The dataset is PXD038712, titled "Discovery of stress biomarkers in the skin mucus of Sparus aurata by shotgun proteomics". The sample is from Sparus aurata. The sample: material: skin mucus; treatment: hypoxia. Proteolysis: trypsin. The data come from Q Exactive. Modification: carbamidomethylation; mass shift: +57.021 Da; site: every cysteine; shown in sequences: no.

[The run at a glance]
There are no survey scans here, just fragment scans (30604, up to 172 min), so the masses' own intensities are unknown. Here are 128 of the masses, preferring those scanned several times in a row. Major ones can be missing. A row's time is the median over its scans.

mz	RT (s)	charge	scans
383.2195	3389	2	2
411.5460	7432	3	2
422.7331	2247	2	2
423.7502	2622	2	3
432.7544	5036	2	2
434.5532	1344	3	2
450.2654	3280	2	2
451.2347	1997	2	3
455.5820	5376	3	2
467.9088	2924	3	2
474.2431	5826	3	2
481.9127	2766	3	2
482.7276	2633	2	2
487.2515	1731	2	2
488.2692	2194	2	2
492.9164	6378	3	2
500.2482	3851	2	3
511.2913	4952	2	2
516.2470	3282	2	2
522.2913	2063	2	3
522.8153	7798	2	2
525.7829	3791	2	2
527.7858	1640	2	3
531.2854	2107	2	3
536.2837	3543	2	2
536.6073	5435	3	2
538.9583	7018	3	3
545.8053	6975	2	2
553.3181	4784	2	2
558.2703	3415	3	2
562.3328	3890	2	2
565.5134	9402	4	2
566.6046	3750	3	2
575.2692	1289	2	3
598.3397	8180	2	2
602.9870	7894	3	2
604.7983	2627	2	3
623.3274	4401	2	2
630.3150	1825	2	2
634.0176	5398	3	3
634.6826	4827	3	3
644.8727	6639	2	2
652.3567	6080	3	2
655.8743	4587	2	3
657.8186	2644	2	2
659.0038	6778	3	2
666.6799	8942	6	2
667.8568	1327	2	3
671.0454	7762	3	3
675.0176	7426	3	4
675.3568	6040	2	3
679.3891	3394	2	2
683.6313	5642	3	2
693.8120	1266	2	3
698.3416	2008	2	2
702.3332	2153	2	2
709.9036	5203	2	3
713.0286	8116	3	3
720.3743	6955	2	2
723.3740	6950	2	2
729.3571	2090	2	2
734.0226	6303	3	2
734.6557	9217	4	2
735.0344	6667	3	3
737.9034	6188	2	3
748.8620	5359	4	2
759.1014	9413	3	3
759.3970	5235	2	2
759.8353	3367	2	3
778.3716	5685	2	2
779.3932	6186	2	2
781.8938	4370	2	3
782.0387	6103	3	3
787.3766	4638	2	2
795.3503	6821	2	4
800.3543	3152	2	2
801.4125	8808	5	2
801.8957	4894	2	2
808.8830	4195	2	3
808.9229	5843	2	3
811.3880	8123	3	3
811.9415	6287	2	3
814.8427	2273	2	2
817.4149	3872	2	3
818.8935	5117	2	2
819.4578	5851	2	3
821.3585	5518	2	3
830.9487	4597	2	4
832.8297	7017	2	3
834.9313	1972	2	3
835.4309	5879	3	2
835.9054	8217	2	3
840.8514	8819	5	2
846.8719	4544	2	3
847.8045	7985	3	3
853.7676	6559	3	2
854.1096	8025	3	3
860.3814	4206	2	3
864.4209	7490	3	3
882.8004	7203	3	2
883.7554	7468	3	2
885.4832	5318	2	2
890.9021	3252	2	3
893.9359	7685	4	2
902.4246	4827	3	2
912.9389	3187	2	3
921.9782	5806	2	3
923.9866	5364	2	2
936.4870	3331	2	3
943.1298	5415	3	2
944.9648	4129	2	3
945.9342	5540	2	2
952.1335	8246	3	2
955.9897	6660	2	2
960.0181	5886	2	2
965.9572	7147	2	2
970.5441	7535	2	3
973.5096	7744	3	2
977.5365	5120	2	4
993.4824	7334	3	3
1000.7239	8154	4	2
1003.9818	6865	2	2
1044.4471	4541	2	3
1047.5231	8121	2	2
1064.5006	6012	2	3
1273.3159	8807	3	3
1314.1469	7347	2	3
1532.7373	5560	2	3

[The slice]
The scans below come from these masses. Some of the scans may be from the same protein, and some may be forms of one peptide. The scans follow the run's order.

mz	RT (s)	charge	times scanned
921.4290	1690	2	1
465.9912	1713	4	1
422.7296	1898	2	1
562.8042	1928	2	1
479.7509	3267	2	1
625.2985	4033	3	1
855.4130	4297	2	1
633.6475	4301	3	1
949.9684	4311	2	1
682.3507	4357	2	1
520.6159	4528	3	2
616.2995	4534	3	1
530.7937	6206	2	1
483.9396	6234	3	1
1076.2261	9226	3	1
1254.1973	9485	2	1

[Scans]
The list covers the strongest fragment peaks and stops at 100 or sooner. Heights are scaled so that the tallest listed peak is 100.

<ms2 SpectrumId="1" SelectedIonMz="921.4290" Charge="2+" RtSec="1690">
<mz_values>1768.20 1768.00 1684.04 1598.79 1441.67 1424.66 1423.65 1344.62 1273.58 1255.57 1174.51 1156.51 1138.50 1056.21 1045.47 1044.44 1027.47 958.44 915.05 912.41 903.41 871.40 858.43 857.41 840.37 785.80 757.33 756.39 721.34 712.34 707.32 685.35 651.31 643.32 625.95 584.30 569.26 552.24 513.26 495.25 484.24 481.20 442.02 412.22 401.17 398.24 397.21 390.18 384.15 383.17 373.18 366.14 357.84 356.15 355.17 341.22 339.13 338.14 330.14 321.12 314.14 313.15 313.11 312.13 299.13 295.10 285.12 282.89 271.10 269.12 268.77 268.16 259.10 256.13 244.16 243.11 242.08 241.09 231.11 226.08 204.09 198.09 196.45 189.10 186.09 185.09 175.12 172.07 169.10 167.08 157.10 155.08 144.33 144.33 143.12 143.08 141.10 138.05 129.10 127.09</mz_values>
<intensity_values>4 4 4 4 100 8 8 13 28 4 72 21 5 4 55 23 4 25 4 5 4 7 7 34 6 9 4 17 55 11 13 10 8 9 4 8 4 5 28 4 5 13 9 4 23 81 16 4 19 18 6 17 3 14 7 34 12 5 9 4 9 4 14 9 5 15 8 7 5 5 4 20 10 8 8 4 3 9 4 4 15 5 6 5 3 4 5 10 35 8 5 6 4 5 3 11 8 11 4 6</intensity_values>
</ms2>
Likeliest peptide: AANGSPAVESSDATAN[+0.9840]GPPK (0.99)
Labelled peaks:
* 1441.67 = y(15)
* 398.24 = y(4)
* 1174.51 = y(12)
* 1045.47 = y(11)
* 721.34 = y(15)^2+
* 169.10 = PA internal
* 341.22 = y(3)
* 513.26 = y(5)
* 1273.58 = y(13)
* 958.44 = y(10)
* 401.17 = b(5)
* 1156.51 = y(12)-H2O
* 268.16 = PAV internal
* 384.15 = b(5)-NH3
* 383.17 = b(5)-H2O
* 756.39 = y(8)
* 397.21 = PAVE internal
* 356.15 = NGSP internal
* 1344.62 = y(14)
* 481.20 = b(6)-NH3
* 143.08 = b(2)
* 712.34 = y(15)-H2O^2+
* 172.07 = NG internal
* 259.10 = NGS internal
* 685.35 = y(7)
* 330.14 = ANGS internal
* 241.09 = NGS-H2O internal
* 314.14 = b(4)
* 584.30 = y(6)
* 256.13 = SPA internal
* 244.16 = y(2)
* 1424.66 = y(15)-H2O iso1
* 1423.65 = y(15)-H2O
* 141.10 = PA-CO internal
* 167.08 = SP-H2O internal
* 651.31 = b(8)-NH3
* 871.40 = y(9)
* 155.08 = GP internal
* 127.09 = GP-CO internal
* 373.18 = a(5)
* 552.24 = b(7)-NH3
* 912.41 = precursor-H2O^2+
* 484.24 = PAVES internal
* 157.10 = SP-CO internal
* 1255.57 = y(13)-H2O
* 185.09 = SP internal
* 313.15 = GSPA internal
* 1027.47 = y(11)-H2O
* 569.26 = b(7)
* 129.10 = y(1)-H2O
* 243.11 = ANG internal
* 186.09 = AN internal

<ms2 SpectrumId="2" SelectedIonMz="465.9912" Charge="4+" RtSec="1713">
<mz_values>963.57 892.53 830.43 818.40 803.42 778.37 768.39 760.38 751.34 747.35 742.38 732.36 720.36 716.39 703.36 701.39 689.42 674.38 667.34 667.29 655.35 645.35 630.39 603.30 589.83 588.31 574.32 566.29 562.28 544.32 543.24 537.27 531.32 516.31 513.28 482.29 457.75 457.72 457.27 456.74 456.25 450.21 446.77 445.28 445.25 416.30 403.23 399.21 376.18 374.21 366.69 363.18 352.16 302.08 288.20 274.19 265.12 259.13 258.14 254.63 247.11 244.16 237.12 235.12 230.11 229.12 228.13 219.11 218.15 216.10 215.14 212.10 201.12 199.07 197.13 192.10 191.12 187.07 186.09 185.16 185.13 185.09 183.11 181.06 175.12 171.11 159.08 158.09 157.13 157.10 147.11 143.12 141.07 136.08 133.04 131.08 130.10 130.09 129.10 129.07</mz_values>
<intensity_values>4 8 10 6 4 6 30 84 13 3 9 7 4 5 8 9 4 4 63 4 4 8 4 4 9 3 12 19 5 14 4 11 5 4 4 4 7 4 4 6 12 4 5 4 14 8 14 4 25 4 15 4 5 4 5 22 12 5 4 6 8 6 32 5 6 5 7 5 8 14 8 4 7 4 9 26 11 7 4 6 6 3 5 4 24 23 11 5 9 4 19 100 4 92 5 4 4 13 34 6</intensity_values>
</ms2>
Likeliest peptide: TPNAPHAVPPHSAQPPSR (0.60)
Labelled peaks:
* 175.12 = y(1)
* 171.11 = a(2)
* 456.25 = y(4)
* 537.27 = y(10)^2+
* 742.38 = y(7)
* 158.09 = y(1)-NH3
* 363.18 = y(7)-NH3^2+
* 655.35 = y(6)
Probably co-isolated: YTTYEVR (2+), giving b(2) 265.12, y(2) 274.19, y(3) 403.23, y(4) 566.29, y(5) 667.34, y(6) 768.39

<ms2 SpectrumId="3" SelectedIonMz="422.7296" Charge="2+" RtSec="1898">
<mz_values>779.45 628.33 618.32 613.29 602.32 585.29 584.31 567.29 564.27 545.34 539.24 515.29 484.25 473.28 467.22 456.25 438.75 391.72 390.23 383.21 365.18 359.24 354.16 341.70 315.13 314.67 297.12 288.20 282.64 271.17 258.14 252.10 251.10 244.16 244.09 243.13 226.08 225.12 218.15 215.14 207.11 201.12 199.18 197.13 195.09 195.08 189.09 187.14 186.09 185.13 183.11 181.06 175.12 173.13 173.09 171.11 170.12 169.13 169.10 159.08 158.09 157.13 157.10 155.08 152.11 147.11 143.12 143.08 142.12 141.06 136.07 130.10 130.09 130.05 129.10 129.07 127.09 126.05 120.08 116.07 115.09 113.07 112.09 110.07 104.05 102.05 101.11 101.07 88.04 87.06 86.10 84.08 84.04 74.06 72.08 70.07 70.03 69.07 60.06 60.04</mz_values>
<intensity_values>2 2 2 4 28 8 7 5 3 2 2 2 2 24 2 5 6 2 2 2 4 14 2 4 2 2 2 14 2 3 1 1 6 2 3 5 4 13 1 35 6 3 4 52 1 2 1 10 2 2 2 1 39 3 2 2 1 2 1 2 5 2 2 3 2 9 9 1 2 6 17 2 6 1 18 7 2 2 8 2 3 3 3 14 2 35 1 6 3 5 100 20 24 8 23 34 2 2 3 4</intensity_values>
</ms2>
Likeliest peptide: ELENALR (0.99)
Labelled peaks:
* 86.10 = imm L/I
* 175.12 = y(1)
* 215.14 = a(2)
* 102.05 = a(1)
* 602.32 = y(5)
* 84.04 = imm E-H2O
* 473.28 = y(4)
* 359.24 = y(3)
* 288.20 = y(2)
* 225.12 = b(2)-H2O
* 585.29 = y(5)-NH3
* 584.31 = y(5)-H2O
* 243.13 = b(2)
* 456.25 = y(4)-NH3
* 158.09 = y(1)-NH3
* 87.06 = imm N
* 226.08 = EN-H2O internal
* 244.09 = EN internal
* 271.17 = y(2)-NH3
* 112.09 = imm R-NH3
* 157.13 = AL-CO internal
* 297.12 = ENA-H2O internal
* 539.24 = b(5)-H2O
* 315.13 = ENA internal
* 185.13 = AL internal
* 186.09 = NA internal
* 354.16 = b(3)-H2O

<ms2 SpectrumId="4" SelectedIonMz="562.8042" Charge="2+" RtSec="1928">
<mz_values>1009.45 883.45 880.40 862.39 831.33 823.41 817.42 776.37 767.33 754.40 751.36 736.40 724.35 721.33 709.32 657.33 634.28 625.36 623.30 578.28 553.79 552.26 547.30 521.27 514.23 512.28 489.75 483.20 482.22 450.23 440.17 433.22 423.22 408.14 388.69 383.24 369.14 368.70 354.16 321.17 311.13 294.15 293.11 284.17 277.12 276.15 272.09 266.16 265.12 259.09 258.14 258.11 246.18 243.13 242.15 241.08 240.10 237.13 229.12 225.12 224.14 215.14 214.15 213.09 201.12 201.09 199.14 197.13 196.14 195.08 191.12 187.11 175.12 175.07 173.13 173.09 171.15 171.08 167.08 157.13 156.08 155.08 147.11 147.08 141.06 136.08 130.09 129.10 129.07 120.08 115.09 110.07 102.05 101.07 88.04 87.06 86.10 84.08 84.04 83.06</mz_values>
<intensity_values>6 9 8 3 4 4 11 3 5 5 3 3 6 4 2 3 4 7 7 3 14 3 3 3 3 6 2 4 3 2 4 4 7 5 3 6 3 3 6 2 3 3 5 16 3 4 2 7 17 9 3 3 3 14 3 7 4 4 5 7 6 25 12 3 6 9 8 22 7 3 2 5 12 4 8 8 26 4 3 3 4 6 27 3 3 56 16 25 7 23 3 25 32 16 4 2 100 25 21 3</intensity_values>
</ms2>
Likeliest peptide: QLEELEVHK (0.90)
Labelled peaks:
* 86.10 = imm L/I
* 102.05 = imm E
* 147.11 = y(1)
* 129.10 = y(1)-H2O
* 84.08 = imm K-NH3
* 110.07 = imm H
* 84.04 = imm E-H2O
* 101.07 = a(1)
* 130.09 = y(1)-NH3
* 284.17 = y(2)
* 553.79 = precursor-H2O^2+
* 214.15 = a(2)
* 883.45 = y(7)
* 266.16 = y(2)-H2O
* 225.12 = b(2)-NH3
* 625.36 = y(5)
* 724.35 = b(6)-H2O
* 383.24 = y(3)
* 354.16 = b(3)-NH3
* 512.28 = y(4)
* 224.14 = b(2)-H2O
* 754.40 = y(6)
* 823.41 = b(7)-H2O
* 433.22 = y(7)-H2O^2+
* 483.20 = b(4)-NH3
* 242.15 = b(2)
* 736.40 = y(6)-H2O
* 482.22 = b(4)-H2O
* 368.70 = y(6)-H2O^2+
* 489.75 = b(8)^2+

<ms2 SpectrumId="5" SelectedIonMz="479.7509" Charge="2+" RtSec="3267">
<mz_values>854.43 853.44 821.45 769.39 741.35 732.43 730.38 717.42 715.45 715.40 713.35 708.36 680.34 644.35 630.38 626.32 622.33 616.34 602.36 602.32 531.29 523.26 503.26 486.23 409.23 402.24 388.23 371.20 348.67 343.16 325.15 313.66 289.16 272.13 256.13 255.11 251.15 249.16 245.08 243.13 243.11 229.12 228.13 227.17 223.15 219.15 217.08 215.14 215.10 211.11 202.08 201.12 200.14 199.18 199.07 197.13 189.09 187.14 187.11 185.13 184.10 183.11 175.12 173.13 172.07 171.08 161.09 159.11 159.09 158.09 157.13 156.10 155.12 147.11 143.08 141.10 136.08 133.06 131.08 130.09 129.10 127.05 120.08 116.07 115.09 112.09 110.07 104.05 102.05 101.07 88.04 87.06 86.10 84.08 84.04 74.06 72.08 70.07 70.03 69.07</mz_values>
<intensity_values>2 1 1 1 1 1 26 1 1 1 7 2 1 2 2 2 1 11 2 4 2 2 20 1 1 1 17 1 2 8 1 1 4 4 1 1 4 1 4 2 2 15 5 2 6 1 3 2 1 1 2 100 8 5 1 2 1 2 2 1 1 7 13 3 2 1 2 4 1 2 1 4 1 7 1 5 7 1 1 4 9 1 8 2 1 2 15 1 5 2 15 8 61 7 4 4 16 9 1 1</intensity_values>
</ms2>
Likeliest peptide: DINLDVNR (0.99)
Labelled peaks:
* 201.12 = a(2)
* 86.10 = imm L/I
* 730.38 = y(6)
* 503.26 = y(4)
* 388.23 = y(3)
* 72.08 = imm V
* 229.12 = b(2)
* 88.04 = a(1)
* 175.12 = y(1)
* 616.34 = y(5)
* 87.06 = imm N
* 343.16 = b(3)
* 200.14 = IN-CO internal
* 713.35 = y(6)-NH3
* 228.13 = IN internal
* 272.13 = y(2)-NH3
* 289.16 = y(2)
* 187.11 = DV-CO internal
* 158.09 = y(1)-NH3
* 112.09 = imm R-NH3
* 211.11 = b(2)-H2O
* 215.10 = DV internal
* 486.23 = y(4)-NH3
* 371.20 = y(3)-NH3
* 325.15 = b(3)-H2O

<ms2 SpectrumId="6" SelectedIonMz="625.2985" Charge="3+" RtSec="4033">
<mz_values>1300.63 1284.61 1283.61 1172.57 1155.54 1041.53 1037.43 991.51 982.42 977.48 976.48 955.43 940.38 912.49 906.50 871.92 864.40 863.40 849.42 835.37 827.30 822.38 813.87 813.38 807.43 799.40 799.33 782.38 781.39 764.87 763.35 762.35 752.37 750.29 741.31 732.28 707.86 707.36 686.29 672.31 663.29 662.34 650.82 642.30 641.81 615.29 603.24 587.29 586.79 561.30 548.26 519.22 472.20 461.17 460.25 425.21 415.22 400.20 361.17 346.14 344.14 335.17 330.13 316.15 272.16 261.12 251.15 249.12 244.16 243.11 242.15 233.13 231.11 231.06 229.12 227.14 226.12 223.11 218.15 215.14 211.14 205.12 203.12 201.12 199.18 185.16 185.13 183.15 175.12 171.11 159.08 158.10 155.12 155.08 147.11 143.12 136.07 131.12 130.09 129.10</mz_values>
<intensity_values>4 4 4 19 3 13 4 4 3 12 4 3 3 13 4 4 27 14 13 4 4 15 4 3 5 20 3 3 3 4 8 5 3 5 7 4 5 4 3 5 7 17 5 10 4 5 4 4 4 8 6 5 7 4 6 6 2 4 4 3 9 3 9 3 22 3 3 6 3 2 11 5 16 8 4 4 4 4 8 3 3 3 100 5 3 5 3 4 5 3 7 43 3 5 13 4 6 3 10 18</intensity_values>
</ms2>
Likeliest peptide: MVDDLQMELHTTNQAK (0.99)
Labelled peaks:
* 203.12 = a(2)
* 799.40 = y(7)
* 1172.57 = y(10)
* 129.10 = y(1)-H2O
* 662.34 = y(6)
* 231.11 = b(2)
* 822.38 = y(14)^2+
* 863.40 = y(15)-NH3^2+
* 1041.53 = y(9)
* 147.11 = y(1)
* 912.49 = y(8)
* 242.15 = LQ internal
* 130.09 = y(1)-NH3
* 642.30 = y(11)-NH3^2+
* 344.14 = DDL internal
* 330.13 = VDD internal
* 561.30 = y(5)
* 231.06 = DD internal
* 218.15 = y(2)
* 472.20 = DDLQ internal
* 460.25 = y(4)
* 201.12 = y(2)-NH3
* 707.86 = y(12)^2+ iso1
* 650.82 = y(11)^2+
* 641.81 = y(11)-H2O^2+
* 587.29 = y(10)^2+ iso1
* 586.79 = y(10)^2+
* 871.92 = y(15)^2+
* 813.87 = y(14)-NH3^2+
* 764.87 = y(13)^2+
* 707.36 = y(12)^2+
* 1284.61 = y(11)-NH3 iso1
* 1300.63 = y(11)
* 461.17 = b(4)
* 1283.61 = y(11)-NH3
* 229.12 = DL internal
* 400.20 = y(7)^2+
* 813.38 = y(14)-H2O^2+
* 346.14 = b(3)
* 251.15 = LH internal
* 1155.54 = y(10)-NH3
* 782.38 = y(7)-NH3
* 781.39 = y(7)-H2O
* 243.11 = NQ internal
Probably co-isolated: TGLITVDQMNR (2+), giving b(2) 159.08, y(1) 175.12, b(3) 272.16, y(4) 548.26, y(5) 663.29, y(6) 762.35, y(8) 976.48

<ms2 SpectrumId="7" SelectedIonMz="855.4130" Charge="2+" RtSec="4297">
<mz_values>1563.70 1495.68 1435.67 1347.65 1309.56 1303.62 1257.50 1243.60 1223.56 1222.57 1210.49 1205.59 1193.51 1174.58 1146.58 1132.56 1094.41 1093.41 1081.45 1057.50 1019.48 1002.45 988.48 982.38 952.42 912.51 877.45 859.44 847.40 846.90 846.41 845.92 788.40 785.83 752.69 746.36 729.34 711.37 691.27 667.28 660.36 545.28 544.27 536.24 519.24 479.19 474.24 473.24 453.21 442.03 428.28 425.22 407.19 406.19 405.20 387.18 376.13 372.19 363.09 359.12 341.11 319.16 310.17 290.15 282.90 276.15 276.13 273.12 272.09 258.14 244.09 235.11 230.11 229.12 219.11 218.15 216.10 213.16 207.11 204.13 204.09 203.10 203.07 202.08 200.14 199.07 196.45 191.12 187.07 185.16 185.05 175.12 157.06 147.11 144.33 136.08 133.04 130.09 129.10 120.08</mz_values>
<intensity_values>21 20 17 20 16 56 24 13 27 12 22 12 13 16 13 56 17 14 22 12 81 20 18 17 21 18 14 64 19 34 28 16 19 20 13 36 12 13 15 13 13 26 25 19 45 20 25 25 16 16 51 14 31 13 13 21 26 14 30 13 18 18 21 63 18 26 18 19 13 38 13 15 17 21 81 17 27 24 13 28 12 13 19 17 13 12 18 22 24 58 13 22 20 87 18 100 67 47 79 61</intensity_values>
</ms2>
Likeliest peptide: RNQFLEAESVEMEK (0.99)
Labelled peaks:
* 147.11 = y(1)
* 129.10 = y(1)-H2O
* 859.44 = b(7)
* 120.08 = imm F
* 1303.62 = b(11)
* 130.09 = y(1)-NH3
* 258.14 = y(2)-H2O
* 846.90 = precursor-NH3^2+
* 407.19 = y(3)
* 846.41 = precursor-H2O^2+
* 276.15 = y(2)
* 387.18 = AESV internal
* 1563.70 = b(13)
* 788.40 = b(6)
* 536.24 = y(4)
* 988.48 = b(8)
* 1174.58 = b(10)
* 1146.58 = a(10)
* 1057.50 = b(9)-H2O

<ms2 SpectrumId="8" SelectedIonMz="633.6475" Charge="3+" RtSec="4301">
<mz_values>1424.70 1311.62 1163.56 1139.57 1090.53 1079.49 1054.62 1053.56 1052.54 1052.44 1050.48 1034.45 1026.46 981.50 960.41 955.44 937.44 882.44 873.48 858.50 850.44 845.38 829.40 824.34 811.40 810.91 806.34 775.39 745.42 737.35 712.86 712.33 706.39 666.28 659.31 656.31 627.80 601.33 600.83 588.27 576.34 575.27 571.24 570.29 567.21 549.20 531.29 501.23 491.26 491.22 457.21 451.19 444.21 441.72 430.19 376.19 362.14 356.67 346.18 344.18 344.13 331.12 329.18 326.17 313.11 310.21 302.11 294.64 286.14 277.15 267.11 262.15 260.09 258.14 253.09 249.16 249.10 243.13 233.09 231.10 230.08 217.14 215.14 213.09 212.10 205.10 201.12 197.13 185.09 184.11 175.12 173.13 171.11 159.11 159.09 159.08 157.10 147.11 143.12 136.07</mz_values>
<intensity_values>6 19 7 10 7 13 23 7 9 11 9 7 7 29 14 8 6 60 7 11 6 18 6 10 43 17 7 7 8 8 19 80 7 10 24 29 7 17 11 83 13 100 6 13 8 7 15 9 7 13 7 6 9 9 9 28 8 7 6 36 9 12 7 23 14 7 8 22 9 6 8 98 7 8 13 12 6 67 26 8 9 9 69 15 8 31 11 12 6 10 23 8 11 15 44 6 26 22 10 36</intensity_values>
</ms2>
Likeliest peptide: IETMLGDSAVAVHPTDSR (0.99)
Labelled peaks:
* 575.27 = y(5)
* 262.15 = y(2)
* 712.33 = y(6)
* 215.14 = a(2)
* 243.13 = b(2)
* 882.44 = y(8)
* 811.40 = y(7)
* 344.18 = b(3)
* 205.10 = TM-CO internal
* 656.31 = y(13)^2+
* 981.50 = y(9)
* 233.09 = TM internal
* 175.12 = y(1)
* 326.17 = b(3)-H2O
* 1311.62 = y(13)
* 712.86 = y(14)^2+
* 213.09 = ET-H2O internal
* 570.29 = y(11)^2+
* 331.12 = GDSA internal
* 171.11 = LG internal
* 1139.57 = y(11)
* 143.12 = LG-CO internal
* 344.13 = ETM-H2O internal
* 1052.54 = y(10)
* 441.72 = y(8)^2+
* 286.14 = LGD internal
* 362.14 = ETM internal
* 258.14 = SAV internal
* 231.10 = ET internal
* 457.21 = b(4)-H2O
* 356.67 = y(6)^2+
* 260.09 = GDS internal
* 627.80 = y(12)^2+
* 491.26 = y(9)^2+
* 329.18 = SAVA internal
* 346.18 = TML internal
* 1424.70 = y(14)
* 451.19 = HPTD internal
* 159.08 = SA internal

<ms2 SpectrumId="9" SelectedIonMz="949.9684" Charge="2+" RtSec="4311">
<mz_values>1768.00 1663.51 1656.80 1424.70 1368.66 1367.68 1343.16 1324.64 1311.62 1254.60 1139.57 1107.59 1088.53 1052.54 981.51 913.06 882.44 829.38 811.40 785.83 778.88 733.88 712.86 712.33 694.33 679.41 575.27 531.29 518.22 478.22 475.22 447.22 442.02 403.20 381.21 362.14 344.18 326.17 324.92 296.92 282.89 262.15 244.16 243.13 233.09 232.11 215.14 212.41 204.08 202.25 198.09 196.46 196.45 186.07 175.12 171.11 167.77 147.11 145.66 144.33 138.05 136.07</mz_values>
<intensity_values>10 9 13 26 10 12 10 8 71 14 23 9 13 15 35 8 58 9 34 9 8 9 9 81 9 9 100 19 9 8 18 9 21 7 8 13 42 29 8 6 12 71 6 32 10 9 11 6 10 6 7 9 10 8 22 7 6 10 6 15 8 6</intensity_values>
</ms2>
The same neutral mass as scan 8, in a different charge state and at about the same time. Recurring here: that scan's y(7), y(8), y(9), y(10), y(11), y(13), y(14) and y(14)^2+.
Likeliest peptide: IETMLGDSAVAVHPTDSR (0.99)
Labelled peaks:
* 575.27 = y(5)
* 712.33 = y(6)
* 1311.62 = y(13)
* 262.15 = y(2)
* 882.44 = y(8)
* 344.18 = b(3)
* 981.51 = y(9)
* 811.40 = y(7)
* 243.13 = b(2)
* 326.17 = b(3)-H2O
* 1424.70 = y(14)
* 1139.57 = y(11)
* 175.12 = y(1)
* 475.22 = b(4)
* 1052.54 = y(10)
* 1254.60 = y(12)
* 362.14 = ETM internal
* 1656.80 = y(16)
* 1088.53 = b(11)
* 215.14 = a(2)
* 233.09 = TM internal
* 447.22 = a(4)
* 829.38 = b(8)-H2O
* 694.33 = y(6)-H2O
* 712.86 = y(14)^2+
* 1324.64 = b(13)
* 478.22 = y(4)
* 171.11 = LG internal
* 403.20 = TMLG internal

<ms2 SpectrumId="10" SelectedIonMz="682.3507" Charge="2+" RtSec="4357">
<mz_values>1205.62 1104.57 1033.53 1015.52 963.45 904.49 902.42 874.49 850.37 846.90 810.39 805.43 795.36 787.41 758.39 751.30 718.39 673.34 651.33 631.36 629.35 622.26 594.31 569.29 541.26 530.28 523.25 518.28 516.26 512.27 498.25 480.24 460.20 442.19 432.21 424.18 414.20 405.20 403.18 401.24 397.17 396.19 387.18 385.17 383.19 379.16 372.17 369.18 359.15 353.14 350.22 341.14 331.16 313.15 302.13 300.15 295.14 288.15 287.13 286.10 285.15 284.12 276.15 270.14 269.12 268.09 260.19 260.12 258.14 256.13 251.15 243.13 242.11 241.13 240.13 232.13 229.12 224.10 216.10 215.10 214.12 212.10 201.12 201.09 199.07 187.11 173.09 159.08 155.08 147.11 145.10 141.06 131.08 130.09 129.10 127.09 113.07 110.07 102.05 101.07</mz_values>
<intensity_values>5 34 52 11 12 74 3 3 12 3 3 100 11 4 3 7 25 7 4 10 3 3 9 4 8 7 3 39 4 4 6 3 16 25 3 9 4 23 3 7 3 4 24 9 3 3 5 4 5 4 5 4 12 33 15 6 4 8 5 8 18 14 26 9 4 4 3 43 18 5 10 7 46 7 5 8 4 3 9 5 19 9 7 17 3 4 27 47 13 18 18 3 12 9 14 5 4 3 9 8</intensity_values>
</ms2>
Likeliest peptide: TGTAEVSSILEEK (0.99)
Labelled peaks:
* 805.43 = y(7)
* 904.49 = y(8)
* 1033.53 = y(9)
* 159.08 = b(2)
* 242.11 = b(3)-H2O
* 260.12 = b(3)
* 518.28 = y(4)
* 1104.57 = y(10)
* 313.15 = b(4)-H2O
* 173.09 = TA internal
* 276.15 = y(2)
* 442.19 = b(5)-H2O
* 718.39 = y(6)
* 387.18 = y(3)-H2O
* 405.20 = y(3)
* 258.14 = y(2)-H2O
* 147.11 = y(1)
* 145.10 = TA-CO internal
* 201.09 = AE internal
* 460.20 = b(5)
* 302.13 = TAE internal
* 129.10 = y(1)-H2O
* 284.12 = TAE-H2O internal
* 155.08 = TA-H2O internal
* 131.08 = a(2)
* 331.16 = b(4)
* 1015.52 = y(9)-H2O
* 631.36 = y(5)
* 594.31 = y(11)-H2O^2+
* 270.14 = SSI-H2O internal
* 102.05 = imm E
* 130.09 = y(1)-NH3
* 288.15 = SSI internal
* 232.13 = a(3)
* 541.26 = b(6)-H2O
* 201.12 = SI internal
* 243.13 = LE internal
* 401.24 = SSIL internal
* 673.34 = precursor-H2O^2+
* 300.15 = AEV internal
* 372.17 = LEE internal
* 1205.62 = y(11)
* 359.15 = GTAE internal
* 787.41 = y(7)-H2O
* 187.11 = VS internal
* 229.12 = EV internal
* 403.18 = EVSS internal
* 432.21 = a(5)
* 141.06 = b(2)-H2O

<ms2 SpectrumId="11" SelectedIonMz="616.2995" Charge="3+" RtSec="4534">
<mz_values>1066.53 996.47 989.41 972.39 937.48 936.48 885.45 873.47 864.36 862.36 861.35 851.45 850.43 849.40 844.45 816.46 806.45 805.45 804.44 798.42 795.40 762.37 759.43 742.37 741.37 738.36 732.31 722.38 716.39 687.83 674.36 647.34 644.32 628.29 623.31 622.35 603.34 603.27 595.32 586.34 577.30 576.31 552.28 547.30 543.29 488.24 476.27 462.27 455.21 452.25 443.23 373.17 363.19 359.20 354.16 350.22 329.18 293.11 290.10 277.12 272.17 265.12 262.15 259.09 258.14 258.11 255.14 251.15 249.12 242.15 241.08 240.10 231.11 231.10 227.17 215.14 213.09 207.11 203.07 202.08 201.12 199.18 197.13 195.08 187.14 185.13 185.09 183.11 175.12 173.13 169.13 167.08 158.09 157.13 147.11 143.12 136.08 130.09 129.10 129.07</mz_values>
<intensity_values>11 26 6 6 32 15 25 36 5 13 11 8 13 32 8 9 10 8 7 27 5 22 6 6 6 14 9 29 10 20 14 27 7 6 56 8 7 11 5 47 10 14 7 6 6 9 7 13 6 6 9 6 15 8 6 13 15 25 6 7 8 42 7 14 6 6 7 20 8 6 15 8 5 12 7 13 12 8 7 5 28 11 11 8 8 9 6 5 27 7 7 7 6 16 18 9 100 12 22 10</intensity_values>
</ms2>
Likeliest peptide: EELTSSDSLSPDPWKR (0.99)
Labelled peaks:
* 586.34 = y(4)
* 798.42 = y(6)
* 175.12 = y(1)
* 885.45 = y(7)
* 687.83 = y(12)^2+
* 241.08 = b(2)-H2O
* 738.36 = y(13)^2+
* 259.09 = b(2)
* 231.10 = a(2)
* 443.23 = y(7)^2+
* 644.32 = y(11)^2+
* 354.16 = b(3)-H2O
* 455.21 = b(4)-H2O
* 158.09 = y(1)-NH3
* 543.29 = y(9)^2+

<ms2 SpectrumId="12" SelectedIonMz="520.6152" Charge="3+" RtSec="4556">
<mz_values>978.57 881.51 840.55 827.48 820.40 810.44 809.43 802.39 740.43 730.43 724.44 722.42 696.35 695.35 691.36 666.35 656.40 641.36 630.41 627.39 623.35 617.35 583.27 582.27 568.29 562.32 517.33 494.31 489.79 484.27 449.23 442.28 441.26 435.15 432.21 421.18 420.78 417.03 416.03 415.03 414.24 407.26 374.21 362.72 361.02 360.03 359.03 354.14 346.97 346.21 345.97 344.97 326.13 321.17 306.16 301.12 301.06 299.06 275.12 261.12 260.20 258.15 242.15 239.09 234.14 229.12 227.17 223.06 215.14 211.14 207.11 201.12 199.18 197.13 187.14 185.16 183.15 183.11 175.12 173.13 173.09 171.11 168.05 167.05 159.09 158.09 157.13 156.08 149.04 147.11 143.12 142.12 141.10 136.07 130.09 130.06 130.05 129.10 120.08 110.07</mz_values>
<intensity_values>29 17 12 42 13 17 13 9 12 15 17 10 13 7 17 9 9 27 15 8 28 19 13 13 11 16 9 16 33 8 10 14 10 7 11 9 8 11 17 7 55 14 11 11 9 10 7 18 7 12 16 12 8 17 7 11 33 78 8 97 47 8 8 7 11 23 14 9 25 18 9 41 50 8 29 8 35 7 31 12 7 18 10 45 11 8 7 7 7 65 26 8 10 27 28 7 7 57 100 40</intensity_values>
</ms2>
Likeliest peptide: ELRLEVEELQSSK (0.99)
Labelled peaks:
* 147.11 = y(1)
* 129.10 = y(1)-H2O
* 623.35 = b(5)-H2O
* 130.09 = y(1)-NH3
* 641.36 = b(5)
* 215.14 = a(2)
* 321.17 = y(3)
* 691.36 = y(6)
* 562.32 = y(5)
* 494.31 = b(4)-H2O
* 820.40 = y(7)
* 740.43 = b(6)
* 234.14 = y(2)
* 432.21 = y(4)-NH3
* 449.23 = y(4)
* 722.42 = b(6)-H2O
* 802.39 = y(7)-H2O

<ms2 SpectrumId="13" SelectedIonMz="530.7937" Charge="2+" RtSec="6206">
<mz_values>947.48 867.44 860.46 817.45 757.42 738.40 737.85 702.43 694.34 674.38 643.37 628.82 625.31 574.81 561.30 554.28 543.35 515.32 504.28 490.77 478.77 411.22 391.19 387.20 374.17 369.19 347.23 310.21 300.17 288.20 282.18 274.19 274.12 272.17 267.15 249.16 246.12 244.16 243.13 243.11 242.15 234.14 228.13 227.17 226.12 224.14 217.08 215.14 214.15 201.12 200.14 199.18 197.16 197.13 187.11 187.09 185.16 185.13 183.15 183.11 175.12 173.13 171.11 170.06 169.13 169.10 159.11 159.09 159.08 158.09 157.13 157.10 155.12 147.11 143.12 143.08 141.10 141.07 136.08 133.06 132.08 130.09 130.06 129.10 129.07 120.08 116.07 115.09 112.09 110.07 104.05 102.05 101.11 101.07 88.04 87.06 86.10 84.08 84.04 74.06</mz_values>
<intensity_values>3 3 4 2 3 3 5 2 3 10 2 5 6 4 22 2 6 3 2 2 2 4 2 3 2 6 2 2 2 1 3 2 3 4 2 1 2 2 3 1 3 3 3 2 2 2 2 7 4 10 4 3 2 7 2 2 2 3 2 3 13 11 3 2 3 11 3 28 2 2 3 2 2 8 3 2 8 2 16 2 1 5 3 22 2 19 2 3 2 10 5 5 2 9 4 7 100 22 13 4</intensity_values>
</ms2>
Likeliest peptide: LSWLGISER (0.99)
Labelled peaks:
* 86.10 = imm L/I
* 159.09 = imm W
* 561.30 = y(5)
* 175.12 = y(1)
* 84.04 = imm E-H2O
* 173.13 = a(2)
* 674.38 = y(6)
* 201.12 = b(2)
* 369.19 = b(3)-H2O
* 102.05 = imm E
* 860.46 = y(7)
* 387.20 = b(3)
* 183.11 = b(2)-H2O
* 947.48 = y(8)
* 757.42 = b(7)
* 504.28 = y(4)
* 391.19 = y(3)
* 374.17 = y(3)-NH3
* 158.09 = y(1)-NH3
* 112.09 = imm R-NH3

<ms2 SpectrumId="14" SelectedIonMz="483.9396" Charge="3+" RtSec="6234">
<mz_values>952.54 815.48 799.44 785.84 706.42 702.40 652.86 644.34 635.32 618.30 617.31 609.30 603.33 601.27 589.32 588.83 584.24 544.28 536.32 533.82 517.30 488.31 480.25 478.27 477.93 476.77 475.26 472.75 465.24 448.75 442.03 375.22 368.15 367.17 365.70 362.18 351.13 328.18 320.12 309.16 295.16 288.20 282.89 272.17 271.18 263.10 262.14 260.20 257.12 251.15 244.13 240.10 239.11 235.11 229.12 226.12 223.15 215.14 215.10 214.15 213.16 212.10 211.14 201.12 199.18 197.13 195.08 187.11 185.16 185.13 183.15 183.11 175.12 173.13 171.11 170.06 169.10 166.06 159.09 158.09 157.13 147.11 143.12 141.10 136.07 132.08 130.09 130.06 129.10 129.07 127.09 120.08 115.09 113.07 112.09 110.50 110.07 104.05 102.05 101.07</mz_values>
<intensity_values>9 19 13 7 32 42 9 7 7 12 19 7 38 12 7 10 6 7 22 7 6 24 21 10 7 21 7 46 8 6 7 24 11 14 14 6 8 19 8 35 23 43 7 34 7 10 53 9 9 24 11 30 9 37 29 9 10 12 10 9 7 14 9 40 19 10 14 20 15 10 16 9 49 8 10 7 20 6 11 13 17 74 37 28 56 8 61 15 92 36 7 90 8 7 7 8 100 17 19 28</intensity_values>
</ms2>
Likeliest peptide: QQQLHIVDLLDK (0.99)
Labelled peaks:
* 110.07 = imm H
* 129.10 = y(1)-H2O
* 147.11 = y(1)
* 130.09 = y(1)-NH3
* 262.14 = y(2)
* 472.75 = b(8)-H2O^2+
* 702.40 = y(6)
* 603.33 = y(5)
* 309.16 = b(5)-H2O^2+
* 240.10 = b(2)-NH3
* 101.07 = a(1)
* 375.22 = y(3)
* 488.31 = y(4)
* 476.77 = y(8)^2+
* 480.25 = b(4)-H2O
* 617.31 = b(5)-H2O
* 815.48 = y(7)
* 328.18 = IVD internal
* 365.70 = b(6)-H2O^2+
* 367.17 = b(3)-H2O
* 618.30 = b(5)-NH3
* 244.13 = y(2)-H2O
* 368.15 = b(3)-NH3
* 588.83 = y(10)-NH3^2+
* 478.27 = precursor-H2O^3+ iso1
* 239.11 = b(2)-H2O
* 257.12 = b(2)
* 652.86 = y(11)-NH3^2+
* 952.54 = y(8)
* 465.24 = HIVD internal
* 635.32 = b(5)
* 477.93 = precursor-H2O^3+

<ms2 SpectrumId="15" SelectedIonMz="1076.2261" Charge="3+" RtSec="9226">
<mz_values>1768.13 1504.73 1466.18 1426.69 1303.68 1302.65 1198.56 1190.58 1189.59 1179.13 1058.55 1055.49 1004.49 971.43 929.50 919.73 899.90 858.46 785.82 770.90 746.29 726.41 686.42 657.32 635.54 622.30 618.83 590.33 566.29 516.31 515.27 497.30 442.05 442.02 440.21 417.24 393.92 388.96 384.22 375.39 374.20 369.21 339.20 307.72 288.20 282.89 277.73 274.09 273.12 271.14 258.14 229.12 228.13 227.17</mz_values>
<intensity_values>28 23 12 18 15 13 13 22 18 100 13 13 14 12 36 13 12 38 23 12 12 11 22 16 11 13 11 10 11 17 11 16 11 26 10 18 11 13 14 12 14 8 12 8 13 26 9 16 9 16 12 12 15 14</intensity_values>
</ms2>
Likeliest peptide: QAAIISAEGDSQAALLIANSLMEAGDGLVELR (0.90)
Labelled peaks:
* 858.46 = y(8)
* 929.50 = y(9)
* 686.42 = y(6)
* 1190.58 = y(11) iso1
* 417.24 = y(3)
* 1189.59 = y(11)
* 516.31 = y(4)
* 271.14 = b(3)
* 497.30 = b(5)
* 384.22 = b(4)
* 288.20 = y(2)
* 1058.55 = y(10)
* 273.12 = ANS internal

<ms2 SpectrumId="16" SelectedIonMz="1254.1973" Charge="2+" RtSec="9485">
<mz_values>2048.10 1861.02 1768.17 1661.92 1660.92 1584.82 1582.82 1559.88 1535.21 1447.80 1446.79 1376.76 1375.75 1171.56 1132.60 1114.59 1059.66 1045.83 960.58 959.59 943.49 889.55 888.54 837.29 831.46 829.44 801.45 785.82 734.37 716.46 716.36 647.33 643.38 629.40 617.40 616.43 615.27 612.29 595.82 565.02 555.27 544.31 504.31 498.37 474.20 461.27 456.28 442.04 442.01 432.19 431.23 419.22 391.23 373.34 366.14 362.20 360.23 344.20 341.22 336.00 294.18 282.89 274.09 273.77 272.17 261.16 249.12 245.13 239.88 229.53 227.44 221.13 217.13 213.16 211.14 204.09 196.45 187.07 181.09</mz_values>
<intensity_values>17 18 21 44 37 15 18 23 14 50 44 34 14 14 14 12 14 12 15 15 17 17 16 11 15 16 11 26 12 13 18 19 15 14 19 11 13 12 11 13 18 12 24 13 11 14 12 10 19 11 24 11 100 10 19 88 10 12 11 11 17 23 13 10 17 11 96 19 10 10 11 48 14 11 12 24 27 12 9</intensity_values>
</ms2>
Likeliest peptide: TFLVGESITLADMAVATAVLLPFK (0.99)
Labelled peaks:
* 391.23 = y(3)
* 249.12 = b(2)
* 362.20 = b(3)
* 1447.80 = y(14) iso1
* 221.13 = a(2)
* 1446.79 = y(14)
* 1661.92 = y(16) iso1
* 1660.92 = y(16)
* 504.31 = y(4)
* 1559.88 = y(15)
* 617.40 = y(5)
* 245.13 = PF internal
* 647.33 = b(6)
* 716.36 = b(7)-H2O
* 1861.02 = y(18)
* 889.55 = y(8) iso1
* 294.18 = y(2)
* 829.44 = b(8)-H2O
* 888.54 = y(8)
* 960.58 = y(9) iso1
* 959.59 = y(9)
* 461.27 = b(4)
* 1132.60 = b(11)
* 1375.75 = y(13)
* 217.13 = PF-CO internal
* 716.46 = y(6)
* 1114.59 = b(11)-H2O
* 187.07 = GE internal
* 211.14 = LP internal
* 734.37 = b(7)
* 344.20 = b(3)-H2O
* 213.16 = LV internal
* 261.16 = FL internal
* 360.23 = FLV internal

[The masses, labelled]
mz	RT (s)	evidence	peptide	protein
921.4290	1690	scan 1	AANGSPAVESSDATAN[+0.9840]GPPK	VARS1
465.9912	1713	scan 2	TPNAPHAVPPHSAQPPSR (uncertain)	AFDN, if the peptide is right
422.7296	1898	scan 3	ELENALR	Myosin tail domain-containing protein (A0A671VMR5)
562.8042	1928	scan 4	QLEELEVHK	Myosin tail domain-containing protein (A0A671VMR5)
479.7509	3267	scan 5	DINLDVNR	VARS1
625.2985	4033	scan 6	MVDDLQMELHTTNQAK	Myosin tail domain-containing protein (A0A671VMR5)
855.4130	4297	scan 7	RNQFLEAESVEMEK	Myosin tail domain-containing protein (A0A671VMR5)
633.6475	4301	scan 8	IETMLGDSAVAVHPTDSR	VARS1
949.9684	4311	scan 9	IETMLGDSAVAVHPTDSR	VARS1
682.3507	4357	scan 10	TGTAEVSSILEEK	ATP5F1A
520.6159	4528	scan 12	ELRLEVEELQSSK	Myosin tail domain-containing protein (A0A671VMR5)
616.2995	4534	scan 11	EELTSSDSLSPDPWKR	AFDN
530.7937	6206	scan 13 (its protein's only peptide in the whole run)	LSWLGISER	tbce (rests on one peptide)
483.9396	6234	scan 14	QQQLHIVDLLDK	AFDN
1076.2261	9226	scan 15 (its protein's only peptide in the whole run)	QAAIISAEGDSQAALLIANSLMEAGDGLVELR	PHB1 (rests on one peptide)
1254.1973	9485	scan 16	TFLVGESITLADMAVATAVLLPFK	VARS1

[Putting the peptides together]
- Scans 1, 5, 8, 9 and 16: 4 peptides of Valine--tRNA ligase (VARS1, A0A671YKS2). These scans cover residues 142-165, 220-239, 545-562 and 942-949 of its 1277 residues.
- Scans 3, 4, 6, 7 and 12: 5 peptides of Myosin tail domain-containing protein (LOC115593208, A0A671VMR5). These scans cover residues 431-444, 557-565, 673-688, 760-772 and 787-793 of its 927 residues.
- Scans 11 and 14: 2 peptides of Afadin, adherens junction formation factor (AFDN, A0A671V2N2). These scans cover residues 1396-1411 and 1420-1431 of its 1718 residues. Scan 2 may belong here too.